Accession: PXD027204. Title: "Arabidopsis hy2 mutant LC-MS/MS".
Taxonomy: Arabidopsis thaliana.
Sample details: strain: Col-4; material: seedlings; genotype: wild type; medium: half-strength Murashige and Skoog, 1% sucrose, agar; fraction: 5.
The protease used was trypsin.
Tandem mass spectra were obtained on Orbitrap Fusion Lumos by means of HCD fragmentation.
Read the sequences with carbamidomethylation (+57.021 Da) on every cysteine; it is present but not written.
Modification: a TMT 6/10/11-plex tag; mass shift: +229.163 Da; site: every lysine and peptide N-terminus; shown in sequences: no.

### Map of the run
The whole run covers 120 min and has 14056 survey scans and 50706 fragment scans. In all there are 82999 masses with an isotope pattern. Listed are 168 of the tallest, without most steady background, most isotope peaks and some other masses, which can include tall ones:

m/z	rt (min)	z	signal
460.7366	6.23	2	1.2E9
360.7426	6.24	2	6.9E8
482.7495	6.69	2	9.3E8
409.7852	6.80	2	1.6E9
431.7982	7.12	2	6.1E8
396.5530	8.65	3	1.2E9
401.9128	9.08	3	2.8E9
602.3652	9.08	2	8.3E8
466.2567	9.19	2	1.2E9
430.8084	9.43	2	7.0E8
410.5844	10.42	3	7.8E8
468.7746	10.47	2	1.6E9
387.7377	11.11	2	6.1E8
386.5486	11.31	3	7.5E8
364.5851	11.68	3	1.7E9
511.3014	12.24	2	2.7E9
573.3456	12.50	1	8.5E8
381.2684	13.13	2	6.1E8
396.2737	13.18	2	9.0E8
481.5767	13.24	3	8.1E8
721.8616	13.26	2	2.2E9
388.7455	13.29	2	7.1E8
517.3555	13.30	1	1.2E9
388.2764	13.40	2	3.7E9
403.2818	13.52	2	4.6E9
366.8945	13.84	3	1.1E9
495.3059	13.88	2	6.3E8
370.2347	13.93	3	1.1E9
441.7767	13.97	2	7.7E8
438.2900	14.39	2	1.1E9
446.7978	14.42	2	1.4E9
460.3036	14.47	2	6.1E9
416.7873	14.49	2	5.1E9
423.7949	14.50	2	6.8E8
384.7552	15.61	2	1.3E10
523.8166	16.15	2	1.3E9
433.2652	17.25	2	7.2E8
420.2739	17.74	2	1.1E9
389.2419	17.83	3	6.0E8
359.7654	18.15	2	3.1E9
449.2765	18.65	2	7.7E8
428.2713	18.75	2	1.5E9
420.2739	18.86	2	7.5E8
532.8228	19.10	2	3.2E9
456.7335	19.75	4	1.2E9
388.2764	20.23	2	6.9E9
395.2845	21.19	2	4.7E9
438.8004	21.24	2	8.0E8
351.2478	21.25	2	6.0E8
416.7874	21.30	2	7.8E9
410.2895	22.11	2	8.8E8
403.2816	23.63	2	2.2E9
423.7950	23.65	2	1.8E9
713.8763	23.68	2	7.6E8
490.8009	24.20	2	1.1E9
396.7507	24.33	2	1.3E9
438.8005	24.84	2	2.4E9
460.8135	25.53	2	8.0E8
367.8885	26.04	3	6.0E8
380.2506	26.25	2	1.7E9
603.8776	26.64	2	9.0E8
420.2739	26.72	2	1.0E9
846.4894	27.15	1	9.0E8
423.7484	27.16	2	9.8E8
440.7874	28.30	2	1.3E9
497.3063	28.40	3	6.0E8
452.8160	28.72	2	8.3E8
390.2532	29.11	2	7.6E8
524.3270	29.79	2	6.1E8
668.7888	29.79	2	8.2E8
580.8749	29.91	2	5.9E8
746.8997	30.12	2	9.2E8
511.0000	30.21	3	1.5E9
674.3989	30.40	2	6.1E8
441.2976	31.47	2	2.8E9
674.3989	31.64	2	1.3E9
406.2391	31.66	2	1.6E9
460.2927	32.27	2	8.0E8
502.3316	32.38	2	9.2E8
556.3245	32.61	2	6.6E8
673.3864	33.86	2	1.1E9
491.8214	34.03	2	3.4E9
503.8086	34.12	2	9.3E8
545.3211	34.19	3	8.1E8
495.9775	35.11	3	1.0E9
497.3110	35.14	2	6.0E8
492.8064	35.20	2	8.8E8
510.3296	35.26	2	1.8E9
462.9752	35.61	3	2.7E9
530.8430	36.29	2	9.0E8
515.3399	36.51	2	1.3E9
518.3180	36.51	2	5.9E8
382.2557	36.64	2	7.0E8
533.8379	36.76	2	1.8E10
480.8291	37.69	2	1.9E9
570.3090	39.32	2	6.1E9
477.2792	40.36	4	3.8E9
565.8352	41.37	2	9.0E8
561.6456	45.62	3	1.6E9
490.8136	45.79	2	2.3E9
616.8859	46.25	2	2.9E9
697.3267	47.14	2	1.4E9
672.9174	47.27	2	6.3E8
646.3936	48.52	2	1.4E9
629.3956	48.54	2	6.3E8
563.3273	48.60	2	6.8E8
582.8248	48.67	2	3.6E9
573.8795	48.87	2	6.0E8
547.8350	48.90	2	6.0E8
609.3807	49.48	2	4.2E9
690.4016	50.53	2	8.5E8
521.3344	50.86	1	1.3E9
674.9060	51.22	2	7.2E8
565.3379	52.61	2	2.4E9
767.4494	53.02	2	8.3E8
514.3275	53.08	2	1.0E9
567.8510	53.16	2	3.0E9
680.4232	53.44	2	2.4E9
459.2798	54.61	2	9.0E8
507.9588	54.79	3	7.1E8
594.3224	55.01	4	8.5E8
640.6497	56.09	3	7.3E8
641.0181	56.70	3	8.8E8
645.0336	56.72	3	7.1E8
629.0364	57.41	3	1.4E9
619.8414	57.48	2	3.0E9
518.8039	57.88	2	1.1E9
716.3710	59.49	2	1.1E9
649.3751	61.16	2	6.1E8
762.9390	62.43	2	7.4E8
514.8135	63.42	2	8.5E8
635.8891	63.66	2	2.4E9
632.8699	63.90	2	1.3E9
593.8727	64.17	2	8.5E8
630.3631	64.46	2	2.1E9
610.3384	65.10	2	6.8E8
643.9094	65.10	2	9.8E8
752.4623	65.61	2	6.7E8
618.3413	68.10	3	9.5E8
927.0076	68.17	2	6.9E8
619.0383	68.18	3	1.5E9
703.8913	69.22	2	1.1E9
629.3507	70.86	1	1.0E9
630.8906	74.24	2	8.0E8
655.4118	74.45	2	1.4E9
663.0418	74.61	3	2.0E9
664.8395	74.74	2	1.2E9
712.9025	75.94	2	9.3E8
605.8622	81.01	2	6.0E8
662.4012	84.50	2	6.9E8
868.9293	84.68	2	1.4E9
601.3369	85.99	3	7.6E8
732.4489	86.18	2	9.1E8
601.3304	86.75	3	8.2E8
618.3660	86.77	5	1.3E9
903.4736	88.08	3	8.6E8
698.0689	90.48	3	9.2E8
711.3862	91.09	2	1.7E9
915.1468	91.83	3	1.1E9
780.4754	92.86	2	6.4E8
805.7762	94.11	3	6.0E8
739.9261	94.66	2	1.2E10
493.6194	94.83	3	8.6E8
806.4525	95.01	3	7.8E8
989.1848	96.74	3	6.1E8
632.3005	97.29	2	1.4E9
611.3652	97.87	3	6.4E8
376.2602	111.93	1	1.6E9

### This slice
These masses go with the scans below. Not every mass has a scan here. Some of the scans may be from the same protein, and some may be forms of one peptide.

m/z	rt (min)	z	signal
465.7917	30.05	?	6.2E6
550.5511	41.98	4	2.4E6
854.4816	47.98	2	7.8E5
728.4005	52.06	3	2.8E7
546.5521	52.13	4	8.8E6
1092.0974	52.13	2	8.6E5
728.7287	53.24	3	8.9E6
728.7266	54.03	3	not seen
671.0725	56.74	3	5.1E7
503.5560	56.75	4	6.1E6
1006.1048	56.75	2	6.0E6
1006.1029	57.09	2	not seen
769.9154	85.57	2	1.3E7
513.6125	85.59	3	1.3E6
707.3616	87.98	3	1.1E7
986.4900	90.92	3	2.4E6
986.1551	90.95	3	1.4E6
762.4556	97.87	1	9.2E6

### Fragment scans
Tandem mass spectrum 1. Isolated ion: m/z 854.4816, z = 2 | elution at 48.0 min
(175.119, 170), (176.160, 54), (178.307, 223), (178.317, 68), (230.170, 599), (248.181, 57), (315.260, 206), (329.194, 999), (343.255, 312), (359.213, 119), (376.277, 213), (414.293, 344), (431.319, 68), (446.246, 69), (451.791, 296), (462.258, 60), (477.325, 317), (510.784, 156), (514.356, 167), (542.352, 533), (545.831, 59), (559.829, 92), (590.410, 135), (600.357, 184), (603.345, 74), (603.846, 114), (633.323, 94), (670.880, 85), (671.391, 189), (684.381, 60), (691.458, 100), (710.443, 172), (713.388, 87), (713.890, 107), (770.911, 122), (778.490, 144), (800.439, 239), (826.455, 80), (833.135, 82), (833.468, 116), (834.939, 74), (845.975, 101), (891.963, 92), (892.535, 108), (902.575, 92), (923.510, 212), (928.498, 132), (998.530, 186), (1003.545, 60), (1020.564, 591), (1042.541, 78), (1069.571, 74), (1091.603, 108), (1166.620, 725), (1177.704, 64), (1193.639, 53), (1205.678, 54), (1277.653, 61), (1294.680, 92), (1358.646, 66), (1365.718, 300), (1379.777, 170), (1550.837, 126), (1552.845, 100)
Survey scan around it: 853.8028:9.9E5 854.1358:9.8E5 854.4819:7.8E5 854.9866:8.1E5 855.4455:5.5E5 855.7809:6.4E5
Annotated peaks: [(175.119, "y1"), (329.194, "y3"), (998.530, "y10"), (1069.571, "y11"), (1166.620, "y12"), (1294.680, "y13"), (1365.718, "y14"), (343.255, "b1"), (414.293, "b2"), (542.352, "b3"), (710.443, "b5"), (1379.777, "b12"), (1277.653, "y13-NH3"), (315.260, "a1"), (514.356, "a3"), (845.975, "precursor-NH3++"), (230.170, "cleaved tag")]
First choice: IAQPAPVTAVSDGPR
Certainty: 0.99
From: Dihydrolipoyllysine-residue acetyltransferase component 4 of pyruvate dehydrogenase complex, chloroplastic (LTA2, Q9SQI8)

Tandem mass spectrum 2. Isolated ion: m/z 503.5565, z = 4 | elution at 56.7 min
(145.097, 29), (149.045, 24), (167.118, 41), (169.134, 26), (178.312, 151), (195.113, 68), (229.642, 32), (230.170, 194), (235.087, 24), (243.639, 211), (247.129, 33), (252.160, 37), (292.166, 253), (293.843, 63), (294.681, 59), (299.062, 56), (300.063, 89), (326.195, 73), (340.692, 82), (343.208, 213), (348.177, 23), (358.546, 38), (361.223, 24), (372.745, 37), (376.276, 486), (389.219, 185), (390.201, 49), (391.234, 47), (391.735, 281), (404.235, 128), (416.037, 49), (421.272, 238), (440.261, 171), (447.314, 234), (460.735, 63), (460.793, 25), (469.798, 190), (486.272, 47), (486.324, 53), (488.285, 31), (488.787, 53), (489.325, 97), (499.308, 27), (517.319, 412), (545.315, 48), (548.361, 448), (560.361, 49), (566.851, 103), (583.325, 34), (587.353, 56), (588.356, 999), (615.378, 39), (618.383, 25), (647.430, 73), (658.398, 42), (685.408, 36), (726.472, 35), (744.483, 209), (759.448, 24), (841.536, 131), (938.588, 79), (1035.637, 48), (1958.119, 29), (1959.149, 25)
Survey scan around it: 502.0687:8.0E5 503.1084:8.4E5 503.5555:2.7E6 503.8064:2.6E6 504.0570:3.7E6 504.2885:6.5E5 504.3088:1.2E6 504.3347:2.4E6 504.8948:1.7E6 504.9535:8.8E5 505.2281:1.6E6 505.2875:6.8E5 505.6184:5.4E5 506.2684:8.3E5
Annotated peaks: [(376.276, "y1"), (447.314, "y2"), (548.361, "y3"), (647.430, "y4"), (744.483, "y5"), (372.745, "y5++"), (841.536, "y6"), (421.272, "y6++"), (938.588, "y7"), (469.798, "y7++"), (1035.637, "y8"), (566.851, "y9++"), (615.378, "y10++"), (404.235, "b2"), (517.319, "b3"), (588.356, "b4"), (685.408, "b5"), (726.472, "y5-H2O"), (460.793, "y7-H2O++"), (489.325, "a3"), (560.361, "a4"), (167.118, "int. PP-CO"), (195.113, "int. PP"), (292.166, "int. PPP"), (389.219, "int. PPPP"), (391.234, "int. PPPV"), (486.272, "int. PPPPP"), (488.285, "int. PPPPV"), (583.325, "int. PPPPPP"), (230.170, "cleaved tag")]
First choice: SSIAPPPPPPPPVTAK
Certainty: 0.99
From: Dihydrolipoyllysine-residue acetyltransferase component 4 of pyruvate dehydrogenase complex, chloroplastic (LTA2, Q9SQI8)

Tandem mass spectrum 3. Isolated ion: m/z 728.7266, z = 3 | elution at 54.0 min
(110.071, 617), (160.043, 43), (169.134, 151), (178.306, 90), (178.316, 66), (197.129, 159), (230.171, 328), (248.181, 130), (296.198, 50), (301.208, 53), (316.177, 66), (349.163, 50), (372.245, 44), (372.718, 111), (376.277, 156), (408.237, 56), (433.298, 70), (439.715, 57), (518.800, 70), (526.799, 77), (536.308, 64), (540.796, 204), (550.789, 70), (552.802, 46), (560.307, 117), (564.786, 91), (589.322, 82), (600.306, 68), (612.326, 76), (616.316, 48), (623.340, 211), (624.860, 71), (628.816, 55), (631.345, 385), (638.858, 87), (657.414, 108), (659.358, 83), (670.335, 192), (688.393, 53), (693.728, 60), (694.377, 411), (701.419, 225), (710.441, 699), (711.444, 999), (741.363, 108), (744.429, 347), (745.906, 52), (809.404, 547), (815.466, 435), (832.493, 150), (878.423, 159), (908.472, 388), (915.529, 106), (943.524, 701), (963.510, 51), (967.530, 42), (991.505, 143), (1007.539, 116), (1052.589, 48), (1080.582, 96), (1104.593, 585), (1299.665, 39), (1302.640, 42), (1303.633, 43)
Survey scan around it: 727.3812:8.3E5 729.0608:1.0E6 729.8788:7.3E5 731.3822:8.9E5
Annotated peaks: [(376.277, "y1"), (536.308, "y2"), (623.340, "y3"), (694.377, "y4"), (809.404, "y5"), (908.472, "y6"), (1007.539, "y7"), (1104.593, "y8"), (552.802, "y8++"), (301.208, "b1"), (372.245, "b2"), (560.307, "b4"), (631.345, "b5"), (744.429, "b6"), (815.466, "b7"), (943.524, "b8"), (1080.582, "b9"), (540.796, "b9++"), (589.322, "b10++"), (638.858, "b11++"), (688.393, "b12++"), (745.906, "b13++"), (612.326, "y9-H2O++"), (915.529, "a8"), (1052.589, "a9"), (169.134, "int. PV-CO"), (197.129, "int. PV"), (296.198, "int. PVV"), (110.071, "Imm-H"), (230.171, "cleaved tag")]
First choice: AAGMALAQHPVVN(deam)ASCK
Certainty: 0.99
From: Dihydrolipoyllysine-residue acetyltransferase component 4 of pyruvate dehydrogenase complex, chloroplastic (LTA2, Q9SQI8)

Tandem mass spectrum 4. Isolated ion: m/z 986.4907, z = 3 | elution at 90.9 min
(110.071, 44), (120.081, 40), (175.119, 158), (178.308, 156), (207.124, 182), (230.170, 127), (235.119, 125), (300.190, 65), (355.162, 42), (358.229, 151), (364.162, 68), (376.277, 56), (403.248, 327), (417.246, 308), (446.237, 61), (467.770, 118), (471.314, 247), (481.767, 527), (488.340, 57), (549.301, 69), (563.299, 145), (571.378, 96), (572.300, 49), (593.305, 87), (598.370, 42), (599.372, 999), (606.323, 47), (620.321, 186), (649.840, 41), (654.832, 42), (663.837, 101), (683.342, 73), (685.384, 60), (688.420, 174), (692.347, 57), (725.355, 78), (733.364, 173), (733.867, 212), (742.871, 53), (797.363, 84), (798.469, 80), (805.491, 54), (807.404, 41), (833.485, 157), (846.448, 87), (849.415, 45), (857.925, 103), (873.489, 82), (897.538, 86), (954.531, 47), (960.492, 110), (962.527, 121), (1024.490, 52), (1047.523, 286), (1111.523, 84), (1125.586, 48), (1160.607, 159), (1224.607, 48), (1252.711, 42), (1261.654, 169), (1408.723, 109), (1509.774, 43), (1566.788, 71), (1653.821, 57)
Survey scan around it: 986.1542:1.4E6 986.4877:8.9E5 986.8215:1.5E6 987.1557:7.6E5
Annotated peaks: [(175.119, "y1"), (446.237, "y4"), (593.305, "y5"), (797.363, "y7"), (1024.490, "y9"), (1111.523, "y10"), (1224.607, "y11"), (358.229, "b1"), (471.314, "b2"), (599.372, "b3"), (833.485, "b5"), (417.246, "b5++"), (962.527, "b6"), (481.767, "b6++"), (1125.586, "b7"), (563.299, "b7++"), (620.321, "b8++"), (663.837, "b9++"), (692.347, "b10++"), (742.871, "b11++"), (733.364, "y7-CH4SO"), (846.448, "y8-CH4SO"), (960.492, "y9-CH4SO"), (1047.523, "y10-CH4SO"), (1160.607, "y11-CH4SO"), (1261.654, "y12-CH4SO"), (1408.723, "y13-CH4SO"), (1509.774, "y14-CH4SO"), (1566.788, "y15-CH4SO"), (1653.821, "y16-CH4SO"), (654.832, "b9-H2O++"), (683.342, "b10-H2O++"), (733.867, "b11-H2O++"), (807.404, "b12-H2O++"), (857.925, "b13-H2O++"), (571.378, "a3"), (805.491, "a5"), (207.124, "int. PH-CO"), (235.119, "int. PH"), (364.162, "int. PHE"), (110.071, "Imm-H"), (120.081, "Imm-F"), (230.170, "cleaved tag")]
First choice: QLQPHEYNSGTFTLSNLGM(ox)FGVDR isolated at M+1
Certainty: 0.99
From: Dihydrolipoyllysine-residue acetyltransferase component 4 of pyruvate dehydrogenase complex, chloroplastic (LTA2, Q9SQI8)

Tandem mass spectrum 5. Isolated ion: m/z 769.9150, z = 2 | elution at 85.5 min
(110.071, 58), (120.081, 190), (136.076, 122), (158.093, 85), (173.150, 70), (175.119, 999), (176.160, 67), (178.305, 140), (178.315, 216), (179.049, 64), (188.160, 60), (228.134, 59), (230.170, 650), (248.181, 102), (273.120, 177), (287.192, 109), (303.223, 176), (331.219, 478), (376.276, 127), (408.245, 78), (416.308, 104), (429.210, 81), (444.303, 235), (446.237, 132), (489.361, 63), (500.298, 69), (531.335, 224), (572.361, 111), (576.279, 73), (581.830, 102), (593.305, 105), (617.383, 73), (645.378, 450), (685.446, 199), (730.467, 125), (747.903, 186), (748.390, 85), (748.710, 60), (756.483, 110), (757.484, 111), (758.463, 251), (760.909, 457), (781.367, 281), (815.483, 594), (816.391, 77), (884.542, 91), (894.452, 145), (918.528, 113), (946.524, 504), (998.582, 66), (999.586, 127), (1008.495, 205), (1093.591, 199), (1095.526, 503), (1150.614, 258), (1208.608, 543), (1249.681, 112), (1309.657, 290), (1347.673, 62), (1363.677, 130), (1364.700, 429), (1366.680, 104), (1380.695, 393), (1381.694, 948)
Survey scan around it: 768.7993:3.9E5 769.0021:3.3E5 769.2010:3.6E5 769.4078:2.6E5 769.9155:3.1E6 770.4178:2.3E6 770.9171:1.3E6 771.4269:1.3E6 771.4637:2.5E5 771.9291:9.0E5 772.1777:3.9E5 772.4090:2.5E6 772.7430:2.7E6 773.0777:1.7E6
Annotated peaks: [(175.119, "y1"), (446.237, "y4"), (593.305, "y5"), (781.367, "y7"), (894.452, "y8"), (1008.495, "y9"), (1095.526, "y10"), (1208.608, "y11"), (331.219, "b1"), (444.303, "b2"), (531.335, "b3"), (645.378, "b4"), (758.463, "b5"), (815.483, "b6"), (946.524, "b7"), (1093.591, "b8"), (1150.614, "b9"), (1249.681, "b10"), (1364.700, "b11"), (158.093, "y1-NH3"), (273.120, "y2-NH3"), (429.210, "y4-NH3"), (576.279, "y5-NH3"), (1347.673, "b11-NH3"), (303.223, "a1"), (416.308, "a2"), (617.383, "a4"), (730.467, "a5"), (918.528, "a7"), (760.909, "precursor-H2O++"), (228.134, "int. NL"), (120.081, "Imm-F"), (230.170, "cleaved tag")]
First choice: TLSNLGMFGVDR
Certainty: 0.99
From: Dihydrolipoyllysine-residue acetyltransferase component 4 of pyruvate dehydrogenase complex, chloroplastic (LTA2, Q9SQI8) (or a close relative)

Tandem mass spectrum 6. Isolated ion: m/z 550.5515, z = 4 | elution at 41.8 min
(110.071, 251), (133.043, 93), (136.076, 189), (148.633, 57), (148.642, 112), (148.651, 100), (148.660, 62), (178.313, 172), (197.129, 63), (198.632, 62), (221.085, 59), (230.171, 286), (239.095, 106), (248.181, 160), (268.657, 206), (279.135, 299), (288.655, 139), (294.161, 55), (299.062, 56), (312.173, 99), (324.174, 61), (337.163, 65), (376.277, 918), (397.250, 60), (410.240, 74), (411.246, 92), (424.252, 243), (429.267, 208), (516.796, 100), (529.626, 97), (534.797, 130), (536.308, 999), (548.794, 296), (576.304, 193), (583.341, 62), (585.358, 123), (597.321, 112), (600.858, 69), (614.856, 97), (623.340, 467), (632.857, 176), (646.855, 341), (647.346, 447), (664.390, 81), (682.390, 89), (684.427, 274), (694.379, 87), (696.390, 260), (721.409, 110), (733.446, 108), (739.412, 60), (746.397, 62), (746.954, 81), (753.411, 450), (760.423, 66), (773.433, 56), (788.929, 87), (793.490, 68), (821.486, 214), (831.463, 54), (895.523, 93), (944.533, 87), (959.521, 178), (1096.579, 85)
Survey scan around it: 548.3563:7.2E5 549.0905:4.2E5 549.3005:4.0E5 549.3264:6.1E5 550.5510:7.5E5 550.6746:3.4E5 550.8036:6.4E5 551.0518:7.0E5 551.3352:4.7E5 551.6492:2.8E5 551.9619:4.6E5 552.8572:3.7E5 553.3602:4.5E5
Against scan 3, the neutral mass is about 15.02 Da heavier. Shared peaks include scan 3's y1, y2, y3 and y4. Shifted by that mass, divided by the ion's charge: that scan's b13++ to 753.411.
Annotated peaks: [(376.277, "y1"), (536.308, "y2"), (268.657, "y2++"), (623.340, "y3"), (312.173, "y3++"), (694.379, "y4"), (429.267, "b3"), (576.304, "b4"), (647.346, "b5"), (760.423, "b6"), (831.463, "b7"), (959.521, "b8"), (1096.579, "b9"), (548.794, "b9++"), (597.321, "b10++"), (646.855, "b11++"), (696.390, "b12++"), (753.411, "b13++"), (788.929, "b14++"), (583.341, "b5-CH4SO"), (895.523, "b8-CH4SO"), (197.129, "int. PV"), (337.163, "int. AQH"), (410.240, "int. PVVN"), (110.071, "Imm-H"), (133.043, "Imm-C(cam)"), (230.171, "cleaved tag")]
First choice: AAGM(ox)ALAQHPVVNASCK
Certainty: 0.99
From: Dihydrolipoyllysine-residue acetyltransferase component 4 of pyruvate dehydrogenase complex, chloroplastic (LTA2, Q9SQI8)

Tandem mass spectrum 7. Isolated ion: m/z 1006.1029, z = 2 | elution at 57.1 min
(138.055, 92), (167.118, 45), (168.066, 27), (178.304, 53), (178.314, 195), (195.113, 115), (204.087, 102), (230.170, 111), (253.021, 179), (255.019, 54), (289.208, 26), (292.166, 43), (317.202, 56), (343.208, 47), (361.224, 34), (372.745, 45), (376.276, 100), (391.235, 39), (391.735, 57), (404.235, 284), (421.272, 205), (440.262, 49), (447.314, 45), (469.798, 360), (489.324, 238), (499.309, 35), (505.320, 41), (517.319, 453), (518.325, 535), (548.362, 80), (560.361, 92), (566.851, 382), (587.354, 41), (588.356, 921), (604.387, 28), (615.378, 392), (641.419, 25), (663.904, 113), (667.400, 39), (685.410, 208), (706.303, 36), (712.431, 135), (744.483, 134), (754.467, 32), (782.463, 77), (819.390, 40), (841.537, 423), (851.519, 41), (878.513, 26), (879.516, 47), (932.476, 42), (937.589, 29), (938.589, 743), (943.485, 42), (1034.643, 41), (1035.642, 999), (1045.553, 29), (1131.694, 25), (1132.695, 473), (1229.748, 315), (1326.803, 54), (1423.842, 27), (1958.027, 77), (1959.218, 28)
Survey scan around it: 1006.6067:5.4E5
Same neutral mass as scan 2, at another charge and at about the same time. Recurring here: that scan's y2, y3, y5, y6, y7, y8, y9++ and y10++.
Annotated peaks: [(376.276, "y1"), (447.314, "y2"), (548.362, "y3"), (744.483, "y5"), (841.537, "y6"), (938.589, "y7"), (1035.642, "y8"), (518.325, "y8++"), (1132.695, "y9"), (566.851, "y9++"), (1229.748, "y10"), (615.378, "y10++"), (1326.803, "y11"), (663.904, "y11++"), (1423.842, "y12"), (712.431, "y12++"), (317.202, "b1"), (404.235, "b2"), (517.319, "b3"), (588.356, "b4"), (685.410, "b5"), (782.463, "b6"), (879.516, "b7"), (499.309, "b3-H2O"), (667.400, "b5-H2O"), (289.208, "a1"), (489.324, "a3"), (560.361, "a4"), (754.467, "a6"), (851.519, "a7"), (167.118, "int. PP-CO"), (195.113, "int. PP"), (292.166, "int. PPP"), (391.235, "int. PPPV"), (230.170, "cleaved tag")]
First choice: SSIAPPPPPPPPVTAK
Certainty: 0.99
From: Dihydrolipoyllysine-residue acetyltransferase component 4 of pyruvate dehydrogenase complex, chloroplastic (LTA2, Q9SQI8)

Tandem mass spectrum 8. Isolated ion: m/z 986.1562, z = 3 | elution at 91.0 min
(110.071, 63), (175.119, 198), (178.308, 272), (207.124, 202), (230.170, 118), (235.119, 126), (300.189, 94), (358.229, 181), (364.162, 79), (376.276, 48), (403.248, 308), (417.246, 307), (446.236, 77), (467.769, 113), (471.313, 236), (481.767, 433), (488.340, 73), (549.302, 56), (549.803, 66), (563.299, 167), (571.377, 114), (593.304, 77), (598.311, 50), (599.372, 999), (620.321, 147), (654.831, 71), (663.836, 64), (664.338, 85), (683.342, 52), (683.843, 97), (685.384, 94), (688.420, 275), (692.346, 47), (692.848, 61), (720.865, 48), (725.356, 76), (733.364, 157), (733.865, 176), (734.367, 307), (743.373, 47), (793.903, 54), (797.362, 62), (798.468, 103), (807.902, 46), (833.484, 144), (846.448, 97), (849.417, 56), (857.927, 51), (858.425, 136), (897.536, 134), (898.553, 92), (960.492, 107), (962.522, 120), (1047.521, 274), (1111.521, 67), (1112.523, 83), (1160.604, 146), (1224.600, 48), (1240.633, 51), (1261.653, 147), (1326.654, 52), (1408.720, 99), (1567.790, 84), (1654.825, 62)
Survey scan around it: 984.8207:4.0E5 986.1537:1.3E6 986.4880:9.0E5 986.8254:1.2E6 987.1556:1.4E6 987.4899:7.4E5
Against scan 5, the neutral mass is about 1417.63 Da heavier. The peaks in common include that scan's y1, y4 and y5.
Annotated peaks: [(175.119, "y1"), (446.236, "y4"), (593.304, "y5"), (797.362, "y7"), (1111.521, "y10"), (1224.600, "y11"), (358.229, "b1"), (471.313, "b2"), (599.372, "b3"), (833.484, "b5"), (417.246, "b5++"), (962.522, "b6"), (481.767, "b6++"), (563.299, "b7++"), (620.321, "b8++"), (1326.654, "b9"), (663.836, "b9++"), (692.346, "b10++"), (733.364, "y7-CH4SO"), (846.448, "y8-CH4SO"), (960.492, "y9-CH4SO"), (1047.521, "y10-CH4SO"), (1160.604, "y11-CH4SO"), (1261.653, "y12-CH4SO"), (1408.720, "y13-CH4SO"), (654.831, "b9-H2O++"), (683.342, "b10-H2O++"), (733.865, "b11-H2O++"), (857.927, "b13-H2O++"), (571.377, "a3"), (207.124, "int. PH-CO"), (235.119, "int. PH"), (364.162, "int. PHE"), (110.071, "Imm-H"), (230.170, "cleaved tag"), (664.338, "b9++ isotope"), (692.848, "b10++ isotope"), (734.367, "b11-H2O++ isotope"), (1112.523, "y10 isotope")]
First choice: QLQPHEYNSGTFTLSNLGM(ox)FGVDR
Certainty: 0.99
From: Dihydrolipoyllysine-residue acetyltransferase component 4 of pyruvate dehydrogenase complex, chloroplastic (LTA2, Q9SQI8)

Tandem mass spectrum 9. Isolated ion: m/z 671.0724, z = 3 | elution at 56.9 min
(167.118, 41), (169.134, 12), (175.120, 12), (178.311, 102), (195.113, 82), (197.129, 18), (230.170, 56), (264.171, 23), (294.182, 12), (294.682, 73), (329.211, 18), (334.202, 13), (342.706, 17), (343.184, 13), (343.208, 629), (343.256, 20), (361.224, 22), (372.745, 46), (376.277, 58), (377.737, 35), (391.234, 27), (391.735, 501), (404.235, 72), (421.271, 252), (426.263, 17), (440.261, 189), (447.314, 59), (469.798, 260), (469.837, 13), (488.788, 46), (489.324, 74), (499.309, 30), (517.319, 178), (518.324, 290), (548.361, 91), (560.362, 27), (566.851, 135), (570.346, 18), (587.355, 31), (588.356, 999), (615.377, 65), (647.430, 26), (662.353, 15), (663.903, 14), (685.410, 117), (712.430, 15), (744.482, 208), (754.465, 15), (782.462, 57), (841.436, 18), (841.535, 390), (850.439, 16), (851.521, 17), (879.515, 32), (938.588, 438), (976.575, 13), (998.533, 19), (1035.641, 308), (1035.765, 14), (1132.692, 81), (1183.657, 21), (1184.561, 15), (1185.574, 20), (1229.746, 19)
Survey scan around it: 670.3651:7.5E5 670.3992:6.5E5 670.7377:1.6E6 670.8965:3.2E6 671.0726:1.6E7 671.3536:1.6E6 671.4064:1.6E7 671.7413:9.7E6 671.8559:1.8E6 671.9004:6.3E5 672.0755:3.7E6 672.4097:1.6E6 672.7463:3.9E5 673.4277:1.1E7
The same neutral mass as scan 2, in a different charge state and at about the same time. Shared peaks include scan 2's y5++, y6, y6++, y7, y7++, y8, y9++ and y10++.
Annotated peaks: [(376.277, "y1"), (447.314, "y2"), (548.361, "y3"), (647.430, "y4"), (744.482, "y5"), (372.745, "y5++"), (841.535, "y6"), (421.271, "y6++"), (938.588, "y7"), (469.798, "y7++"), (1035.641, "y8"), (518.324, "y8++"), (1132.692, "y9"), (566.851, "y9++"), (1229.746, "y10"), (615.377, "y10++"), (663.903, "y11++"), (712.430, "y12++"), (404.235, "b2"), (517.319, "b3"), (588.356, "b4"), (685.410, "b5"), (782.462, "b6"), (879.515, "b7"), (976.575, "b8"), (499.309, "b3-H2O"), (570.346, "b4-H2O"), (489.324, "a3"), (560.362, "a4"), (754.465, "a6"), (851.521, "a7"), (167.118, "int. PP-CO"), (169.134, "int. PV-CO"), (195.113, "int. PP"), (197.129, "int. PV"), (294.182, "int. PPV"), (391.234, "int. PPPV"), (230.170, "cleaved tag")]
First choice: SSIAPPPPPPPPVTAK
Certainty: 0.99
From: Dihydrolipoyllysine-residue acetyltransferase component 4 of pyruvate dehydrogenase complex, chloroplastic (LTA2, Q9SQI8)

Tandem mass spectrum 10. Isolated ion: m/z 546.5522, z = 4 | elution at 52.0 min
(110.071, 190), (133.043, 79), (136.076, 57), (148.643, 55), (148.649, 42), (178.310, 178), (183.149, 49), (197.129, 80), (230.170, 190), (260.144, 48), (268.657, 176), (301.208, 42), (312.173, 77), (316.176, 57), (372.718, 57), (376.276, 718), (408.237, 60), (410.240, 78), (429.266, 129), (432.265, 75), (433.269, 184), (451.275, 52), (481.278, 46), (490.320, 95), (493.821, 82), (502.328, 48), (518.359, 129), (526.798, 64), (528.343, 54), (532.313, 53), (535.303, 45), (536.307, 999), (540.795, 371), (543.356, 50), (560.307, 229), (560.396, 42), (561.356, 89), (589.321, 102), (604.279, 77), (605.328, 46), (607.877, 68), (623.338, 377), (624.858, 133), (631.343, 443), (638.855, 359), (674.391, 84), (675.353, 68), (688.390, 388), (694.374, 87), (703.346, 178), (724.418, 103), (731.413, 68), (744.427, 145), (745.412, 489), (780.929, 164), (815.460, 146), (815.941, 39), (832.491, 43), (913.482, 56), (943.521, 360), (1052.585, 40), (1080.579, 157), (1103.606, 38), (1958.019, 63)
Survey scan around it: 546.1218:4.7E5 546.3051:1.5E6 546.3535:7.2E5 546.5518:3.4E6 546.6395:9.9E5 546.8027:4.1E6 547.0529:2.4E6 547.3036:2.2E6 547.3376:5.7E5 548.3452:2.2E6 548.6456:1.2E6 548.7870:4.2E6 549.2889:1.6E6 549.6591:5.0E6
Compared with scan 3, this peptide measures about 0.98 Da lighter. The peaks in common include that scan's b9++, b10++, b11++, b12++, y1, y2, y3 and y4. Shifted by that mass, divided by the ion's charge: scan 3's b13++ to 745.412, y8 to 1103.606.
Annotated peaks: [(376.276, "y1"), (536.307, "y2"), (268.657, "y2++"), (623.338, "y3"), (312.173, "y3++"), (694.374, "y4"), (1103.606, "y8"), (301.208, "b1"), (429.266, "b3"), (560.307, "b4"), (631.343, "b5"), (744.427, "b6"), (815.460, "b7"), (943.521, "b8"), (1080.579, "b9"), (540.795, "b9++"), (589.321, "b10++"), (638.855, "b11++"), (688.390, "b12++"), (745.412, "b13++"), (780.929, "b14++"), (260.144, "y2-NH3++"), (605.328, "y3-H2O"), (532.313, "a4"), (1052.585, "a9"), (197.129, "int. PV"), (410.240, "int. PVVN"), (481.278, "int. PVVNA"), (110.071, "Imm-H"), (133.043, "Imm-C(cam)"), (230.170, "cleaved tag")]
First choice: AAGMALAQHPVVNASCK
Certainty: 0.99
From: Dihydrolipoyllysine-residue acetyltransferase component 4 of pyruvate dehydrogenase complex, chloroplastic (LTA2, Q9SQI8)

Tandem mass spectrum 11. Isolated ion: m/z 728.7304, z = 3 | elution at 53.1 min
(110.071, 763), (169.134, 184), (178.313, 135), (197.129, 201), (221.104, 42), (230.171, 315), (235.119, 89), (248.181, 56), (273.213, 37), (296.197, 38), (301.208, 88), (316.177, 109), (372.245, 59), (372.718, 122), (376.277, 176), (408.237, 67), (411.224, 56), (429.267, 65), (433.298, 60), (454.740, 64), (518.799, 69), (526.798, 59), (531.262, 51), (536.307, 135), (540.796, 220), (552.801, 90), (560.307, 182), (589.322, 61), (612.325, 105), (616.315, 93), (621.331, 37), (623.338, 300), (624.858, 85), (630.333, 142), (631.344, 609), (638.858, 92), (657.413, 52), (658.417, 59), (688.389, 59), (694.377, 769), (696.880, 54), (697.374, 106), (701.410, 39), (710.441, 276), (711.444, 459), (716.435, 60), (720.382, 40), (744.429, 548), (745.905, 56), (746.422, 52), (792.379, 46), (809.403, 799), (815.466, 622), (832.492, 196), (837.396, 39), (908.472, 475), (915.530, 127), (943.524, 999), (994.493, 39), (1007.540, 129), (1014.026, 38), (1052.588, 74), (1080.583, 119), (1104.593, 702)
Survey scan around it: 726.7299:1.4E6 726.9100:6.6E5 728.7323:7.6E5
The same precursor as scan 3. The peaks in common include scan 3's y2, y3, y4, y5, y6, y7, y8 and y8++.
Annotated peaks: [(376.277, "y1"), (536.307, "y2"), (623.338, "y3"), (694.377, "y4"), (809.403, "y5"), (908.472, "y6"), (454.740, "y6++"), (1007.540, "y7"), (1104.593, "y8"), (552.801, "y8++"), (621.331, "y9++"), (301.208, "b1"), (372.245, "b2"), (429.267, "b3"), (560.307, "b4"), (631.344, "b5"), (744.429, "b6"), (815.466, "b7"), (943.524, "b8"), (1080.583, "b9"), (540.796, "b9++"), (589.322, "b10++"), (638.858, "b11++"), (688.389, "b12++"), (745.905, "b13++"), (792.379, "y5-NH3"), (612.325, "y9-H2O++"), (273.213, "a1"), (716.435, "a6"), (915.530, "a8"), (1052.588, "a9"), (169.134, "int. PV-CO"), (197.129, "int. PV"), (235.119, "int. HP"), (296.197, "int. PVV"), (411.224, "int. PVVN(deam)"), (110.071, "Imm-H"), (230.171, "cleaved tag")]
First choice: AAGMALAQHPVVN(deam)ASCK
Certainty: 0.99
From: Dihydrolipoyllysine-residue acetyltransferase component 4 of pyruvate dehydrogenase complex, chloroplastic (LTA2, Q9SQI8)

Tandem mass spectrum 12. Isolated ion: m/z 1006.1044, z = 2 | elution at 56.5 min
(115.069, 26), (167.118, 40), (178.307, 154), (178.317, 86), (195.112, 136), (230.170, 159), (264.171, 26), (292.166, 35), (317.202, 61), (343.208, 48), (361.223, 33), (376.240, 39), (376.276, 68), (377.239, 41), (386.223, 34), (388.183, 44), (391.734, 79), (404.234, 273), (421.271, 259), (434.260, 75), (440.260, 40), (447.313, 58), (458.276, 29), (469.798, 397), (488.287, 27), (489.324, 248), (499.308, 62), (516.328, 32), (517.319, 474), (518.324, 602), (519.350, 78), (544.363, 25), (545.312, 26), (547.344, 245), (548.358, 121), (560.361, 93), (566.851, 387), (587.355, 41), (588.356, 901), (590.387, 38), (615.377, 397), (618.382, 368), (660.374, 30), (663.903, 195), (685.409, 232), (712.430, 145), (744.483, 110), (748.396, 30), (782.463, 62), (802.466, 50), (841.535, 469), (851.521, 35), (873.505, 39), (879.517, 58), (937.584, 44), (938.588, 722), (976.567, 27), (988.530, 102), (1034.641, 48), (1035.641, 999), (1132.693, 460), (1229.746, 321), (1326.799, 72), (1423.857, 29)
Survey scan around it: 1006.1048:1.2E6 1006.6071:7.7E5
The same neutral mass as scan 9, at another charge and at about the same time. Recurring here: scan 9's y8, y8++, y9, y9++, y10, y10++, y11++ and y12++.
Annotated peaks: [(376.276, "y1"), (447.313, "y2"), (548.358, "y3"), (744.483, "y5"), (841.535, "y6"), (938.588, "y7"), (1035.641, "y8"), (518.324, "y8++"), (1132.693, "y9"), (566.851, "y9++"), (1229.746, "y10"), (615.377, "y10++"), (1326.799, "y11"), (663.903, "y11++"), (1423.857, "y12"), (712.430, "y12++"), (317.202, "b1"), (404.234, "b2"), (517.319, "b3"), (588.356, "b4"), (685.409, "b5"), (782.463, "b6"), (879.517, "b7"), (976.567, "b8"), (386.223, "b2-H2O"), (499.308, "b3-H2O"), (376.240, "a2"), (489.324, "a3"), (560.361, "a4"), (851.521, "a7"), (167.118, "int. PP-CO"), (195.112, "int. PP"), (292.166, "int. PPP"), (488.287, "int. PPPPV"), (230.170, "cleaved tag")]
First choice: SSIAPPPPPPPPVTAK
Certainty: 0.99
From: Dihydrolipoyllysine-residue acetyltransferase component 4 of pyruvate dehydrogenase complex, chloroplastic (LTA2, Q9SQI8)

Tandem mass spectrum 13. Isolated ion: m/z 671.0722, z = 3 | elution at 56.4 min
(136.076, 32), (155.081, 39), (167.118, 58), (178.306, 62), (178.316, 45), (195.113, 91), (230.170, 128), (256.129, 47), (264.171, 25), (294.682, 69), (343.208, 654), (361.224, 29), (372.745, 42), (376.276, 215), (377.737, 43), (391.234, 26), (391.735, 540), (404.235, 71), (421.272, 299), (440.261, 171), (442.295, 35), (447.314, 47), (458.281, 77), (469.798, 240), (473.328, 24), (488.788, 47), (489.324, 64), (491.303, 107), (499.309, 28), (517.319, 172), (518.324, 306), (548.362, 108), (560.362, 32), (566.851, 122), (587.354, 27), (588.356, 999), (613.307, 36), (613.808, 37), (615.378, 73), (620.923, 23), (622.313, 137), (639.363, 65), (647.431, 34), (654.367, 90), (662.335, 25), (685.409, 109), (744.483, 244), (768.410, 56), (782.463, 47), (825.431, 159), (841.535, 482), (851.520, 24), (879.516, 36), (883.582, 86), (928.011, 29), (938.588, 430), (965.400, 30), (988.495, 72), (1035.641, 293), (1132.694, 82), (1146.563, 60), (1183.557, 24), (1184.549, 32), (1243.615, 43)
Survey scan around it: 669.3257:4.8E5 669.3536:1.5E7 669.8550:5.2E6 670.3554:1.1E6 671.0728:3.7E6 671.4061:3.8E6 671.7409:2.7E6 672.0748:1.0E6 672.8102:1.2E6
The same neutral mass as scan 12, at another charge and at about the same time. Recurring here: that scan's y5, y6, y7, y8, y8++, y9, y9++ and y10++.
Annotated peaks: [(376.276, "y1"), (447.314, "y2"), (548.362, "y3"), (647.431, "y4"), (744.483, "y5"), (372.745, "y5++"), (841.535, "y6"), (421.272, "y6++"), (938.588, "y7"), (469.798, "y7++"), (1035.641, "y8"), (518.324, "y8++"), (1132.694, "y9"), (566.851, "y9++"), (615.378, "y10++"), (404.235, "b2"), (517.319, "b3"), (588.356, "b4"), (685.409, "b5"), (782.463, "b6"), (879.516, "b7"), (499.309, "b3-H2O"), (489.324, "a3"), (560.362, "a4"), (851.520, "a7"), (167.118, "int. PP-CO"), (195.113, "int. PP"), (391.234, "int. PPPV"), (230.170, "cleaved tag")]
First choice: SSIAPPPPPPPPVTAK
Certainty: 0.99
From: Dihydrolipoyllysine-residue acetyltransferase component 4 of pyruvate dehydrogenase complex, chloroplastic (LTA2, Q9SQI8)

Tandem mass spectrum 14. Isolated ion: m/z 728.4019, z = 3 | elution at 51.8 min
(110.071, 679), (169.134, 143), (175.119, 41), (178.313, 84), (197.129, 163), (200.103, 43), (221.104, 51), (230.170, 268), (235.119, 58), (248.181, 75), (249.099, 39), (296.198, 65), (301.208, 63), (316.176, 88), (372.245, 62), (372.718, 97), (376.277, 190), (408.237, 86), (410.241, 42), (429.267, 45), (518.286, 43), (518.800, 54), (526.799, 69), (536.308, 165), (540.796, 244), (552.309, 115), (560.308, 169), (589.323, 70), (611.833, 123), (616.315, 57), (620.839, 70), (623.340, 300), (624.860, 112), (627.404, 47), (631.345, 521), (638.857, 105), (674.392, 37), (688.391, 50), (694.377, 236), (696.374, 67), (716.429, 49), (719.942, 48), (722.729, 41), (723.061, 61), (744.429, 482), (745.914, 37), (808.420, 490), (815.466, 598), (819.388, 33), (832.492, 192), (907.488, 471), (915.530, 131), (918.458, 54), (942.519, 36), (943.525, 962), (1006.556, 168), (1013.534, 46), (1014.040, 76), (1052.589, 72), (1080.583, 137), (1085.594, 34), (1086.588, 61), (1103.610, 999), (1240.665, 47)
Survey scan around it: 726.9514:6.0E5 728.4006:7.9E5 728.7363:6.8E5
The same neutral mass as scan 10, at another charge and at about the same time. Recurring here: that scan's b10++, b11++, b12++, y1, y2, y3, y4 and y8.
Annotated peaks: [(376.277, "y1"), (536.308, "y2"), (623.340, "y3"), (694.377, "y4"), (808.420, "y5"), (907.488, "y6"), (1006.556, "y7"), (1103.610, "y8"), (552.309, "y8++"), (1240.665, "y9"), (620.839, "y9++"), (301.208, "b1"), (372.245, "b2"), (429.267, "b3"), (560.308, "b4"), (631.345, "b5"), (744.429, "b6"), (815.466, "b7"), (943.525, "b8"), (1080.583, "b9"), (540.796, "b9++"), (589.323, "b10++"), (638.857, "b11++"), (688.391, "b12++"), (1085.594, "y8-H2O"), (1086.588, "y8-NH3"), (611.833, "y9-H2O++"), (716.429, "a6"), (915.530, "a8"), (1052.589, "a9"), (722.729, "precursor-NH3+++"), (169.134, "int. PV-CO"), (197.129, "int. PV"), (200.103, "int. AQ"), (235.119, "int. HP"), (296.198, "int. PVV"), (410.241, "int. PVVN"), (110.071, "Imm-H"), (230.170, "cleaved tag"), (723.061, "precursor-NH3+++ isotope")]
First choice: AAGMALAQHPVVNASCK
Certainty: 0.99
From: Dihydrolipoyllysine-residue acetyltransferase component 4 of pyruvate dehydrogenase complex, chloroplastic (LTA2, Q9SQI8)

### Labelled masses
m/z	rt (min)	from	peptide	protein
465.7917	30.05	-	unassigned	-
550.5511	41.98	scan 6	AAGM(ox)ALAQHPVVNASCK	LTA2
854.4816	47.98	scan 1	IAQPAPVTAVSDGPR	LTA2
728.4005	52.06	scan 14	AAGMALAQHPVVNASCK	LTA2
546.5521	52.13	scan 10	AAGMALAQHPVVNASCK	LTA2
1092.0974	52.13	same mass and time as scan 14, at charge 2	AAGMALAQHPVVNASCK	LTA2
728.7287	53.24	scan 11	AAGMALAQHPVVN(deam)ASCK	LTA2
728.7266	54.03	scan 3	AAGMALAQHPVVN(deam)ASCK	LTA2
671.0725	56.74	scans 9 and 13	SSIAPPPPPPPPVTAK	LTA2
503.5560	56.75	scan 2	SSIAPPPPPPPPVTAK	LTA2
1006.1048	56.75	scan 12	SSIAPPPPPPPPVTAK	LTA2
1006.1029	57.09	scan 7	SSIAPPPPPPPPVTAK	LTA2
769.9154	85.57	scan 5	TLSNLGMFGVDR	LTA2 (or a close relative)
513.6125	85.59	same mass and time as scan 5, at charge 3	TLSNLGMFGVDR	LTA2 (or a close relative)
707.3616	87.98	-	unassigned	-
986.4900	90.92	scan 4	QLQPHEYNSGTFTLSNLGM(ox)FGVDR isolated at M+1	LTA2
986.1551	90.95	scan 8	QLQPHEYNSGTFTLSNLGM(ox)FGVDR	LTA2
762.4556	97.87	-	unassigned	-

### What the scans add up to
- Scans 1, 2, 3, 4, 5, 6, 7, 8, 9, 10, 11, 12, 13 and 14: 5 peptides of Dihydrolipoyllysine-residue acetyltransferase component 4 of pyruvate dehydrogenase complex, chloroplastic (LTA2, Q9SQI8). These scans cover residues 170-184, 231-246, 316-332 and 386-409 of its 480 residues. 1 of the peptides could also come from a close relative.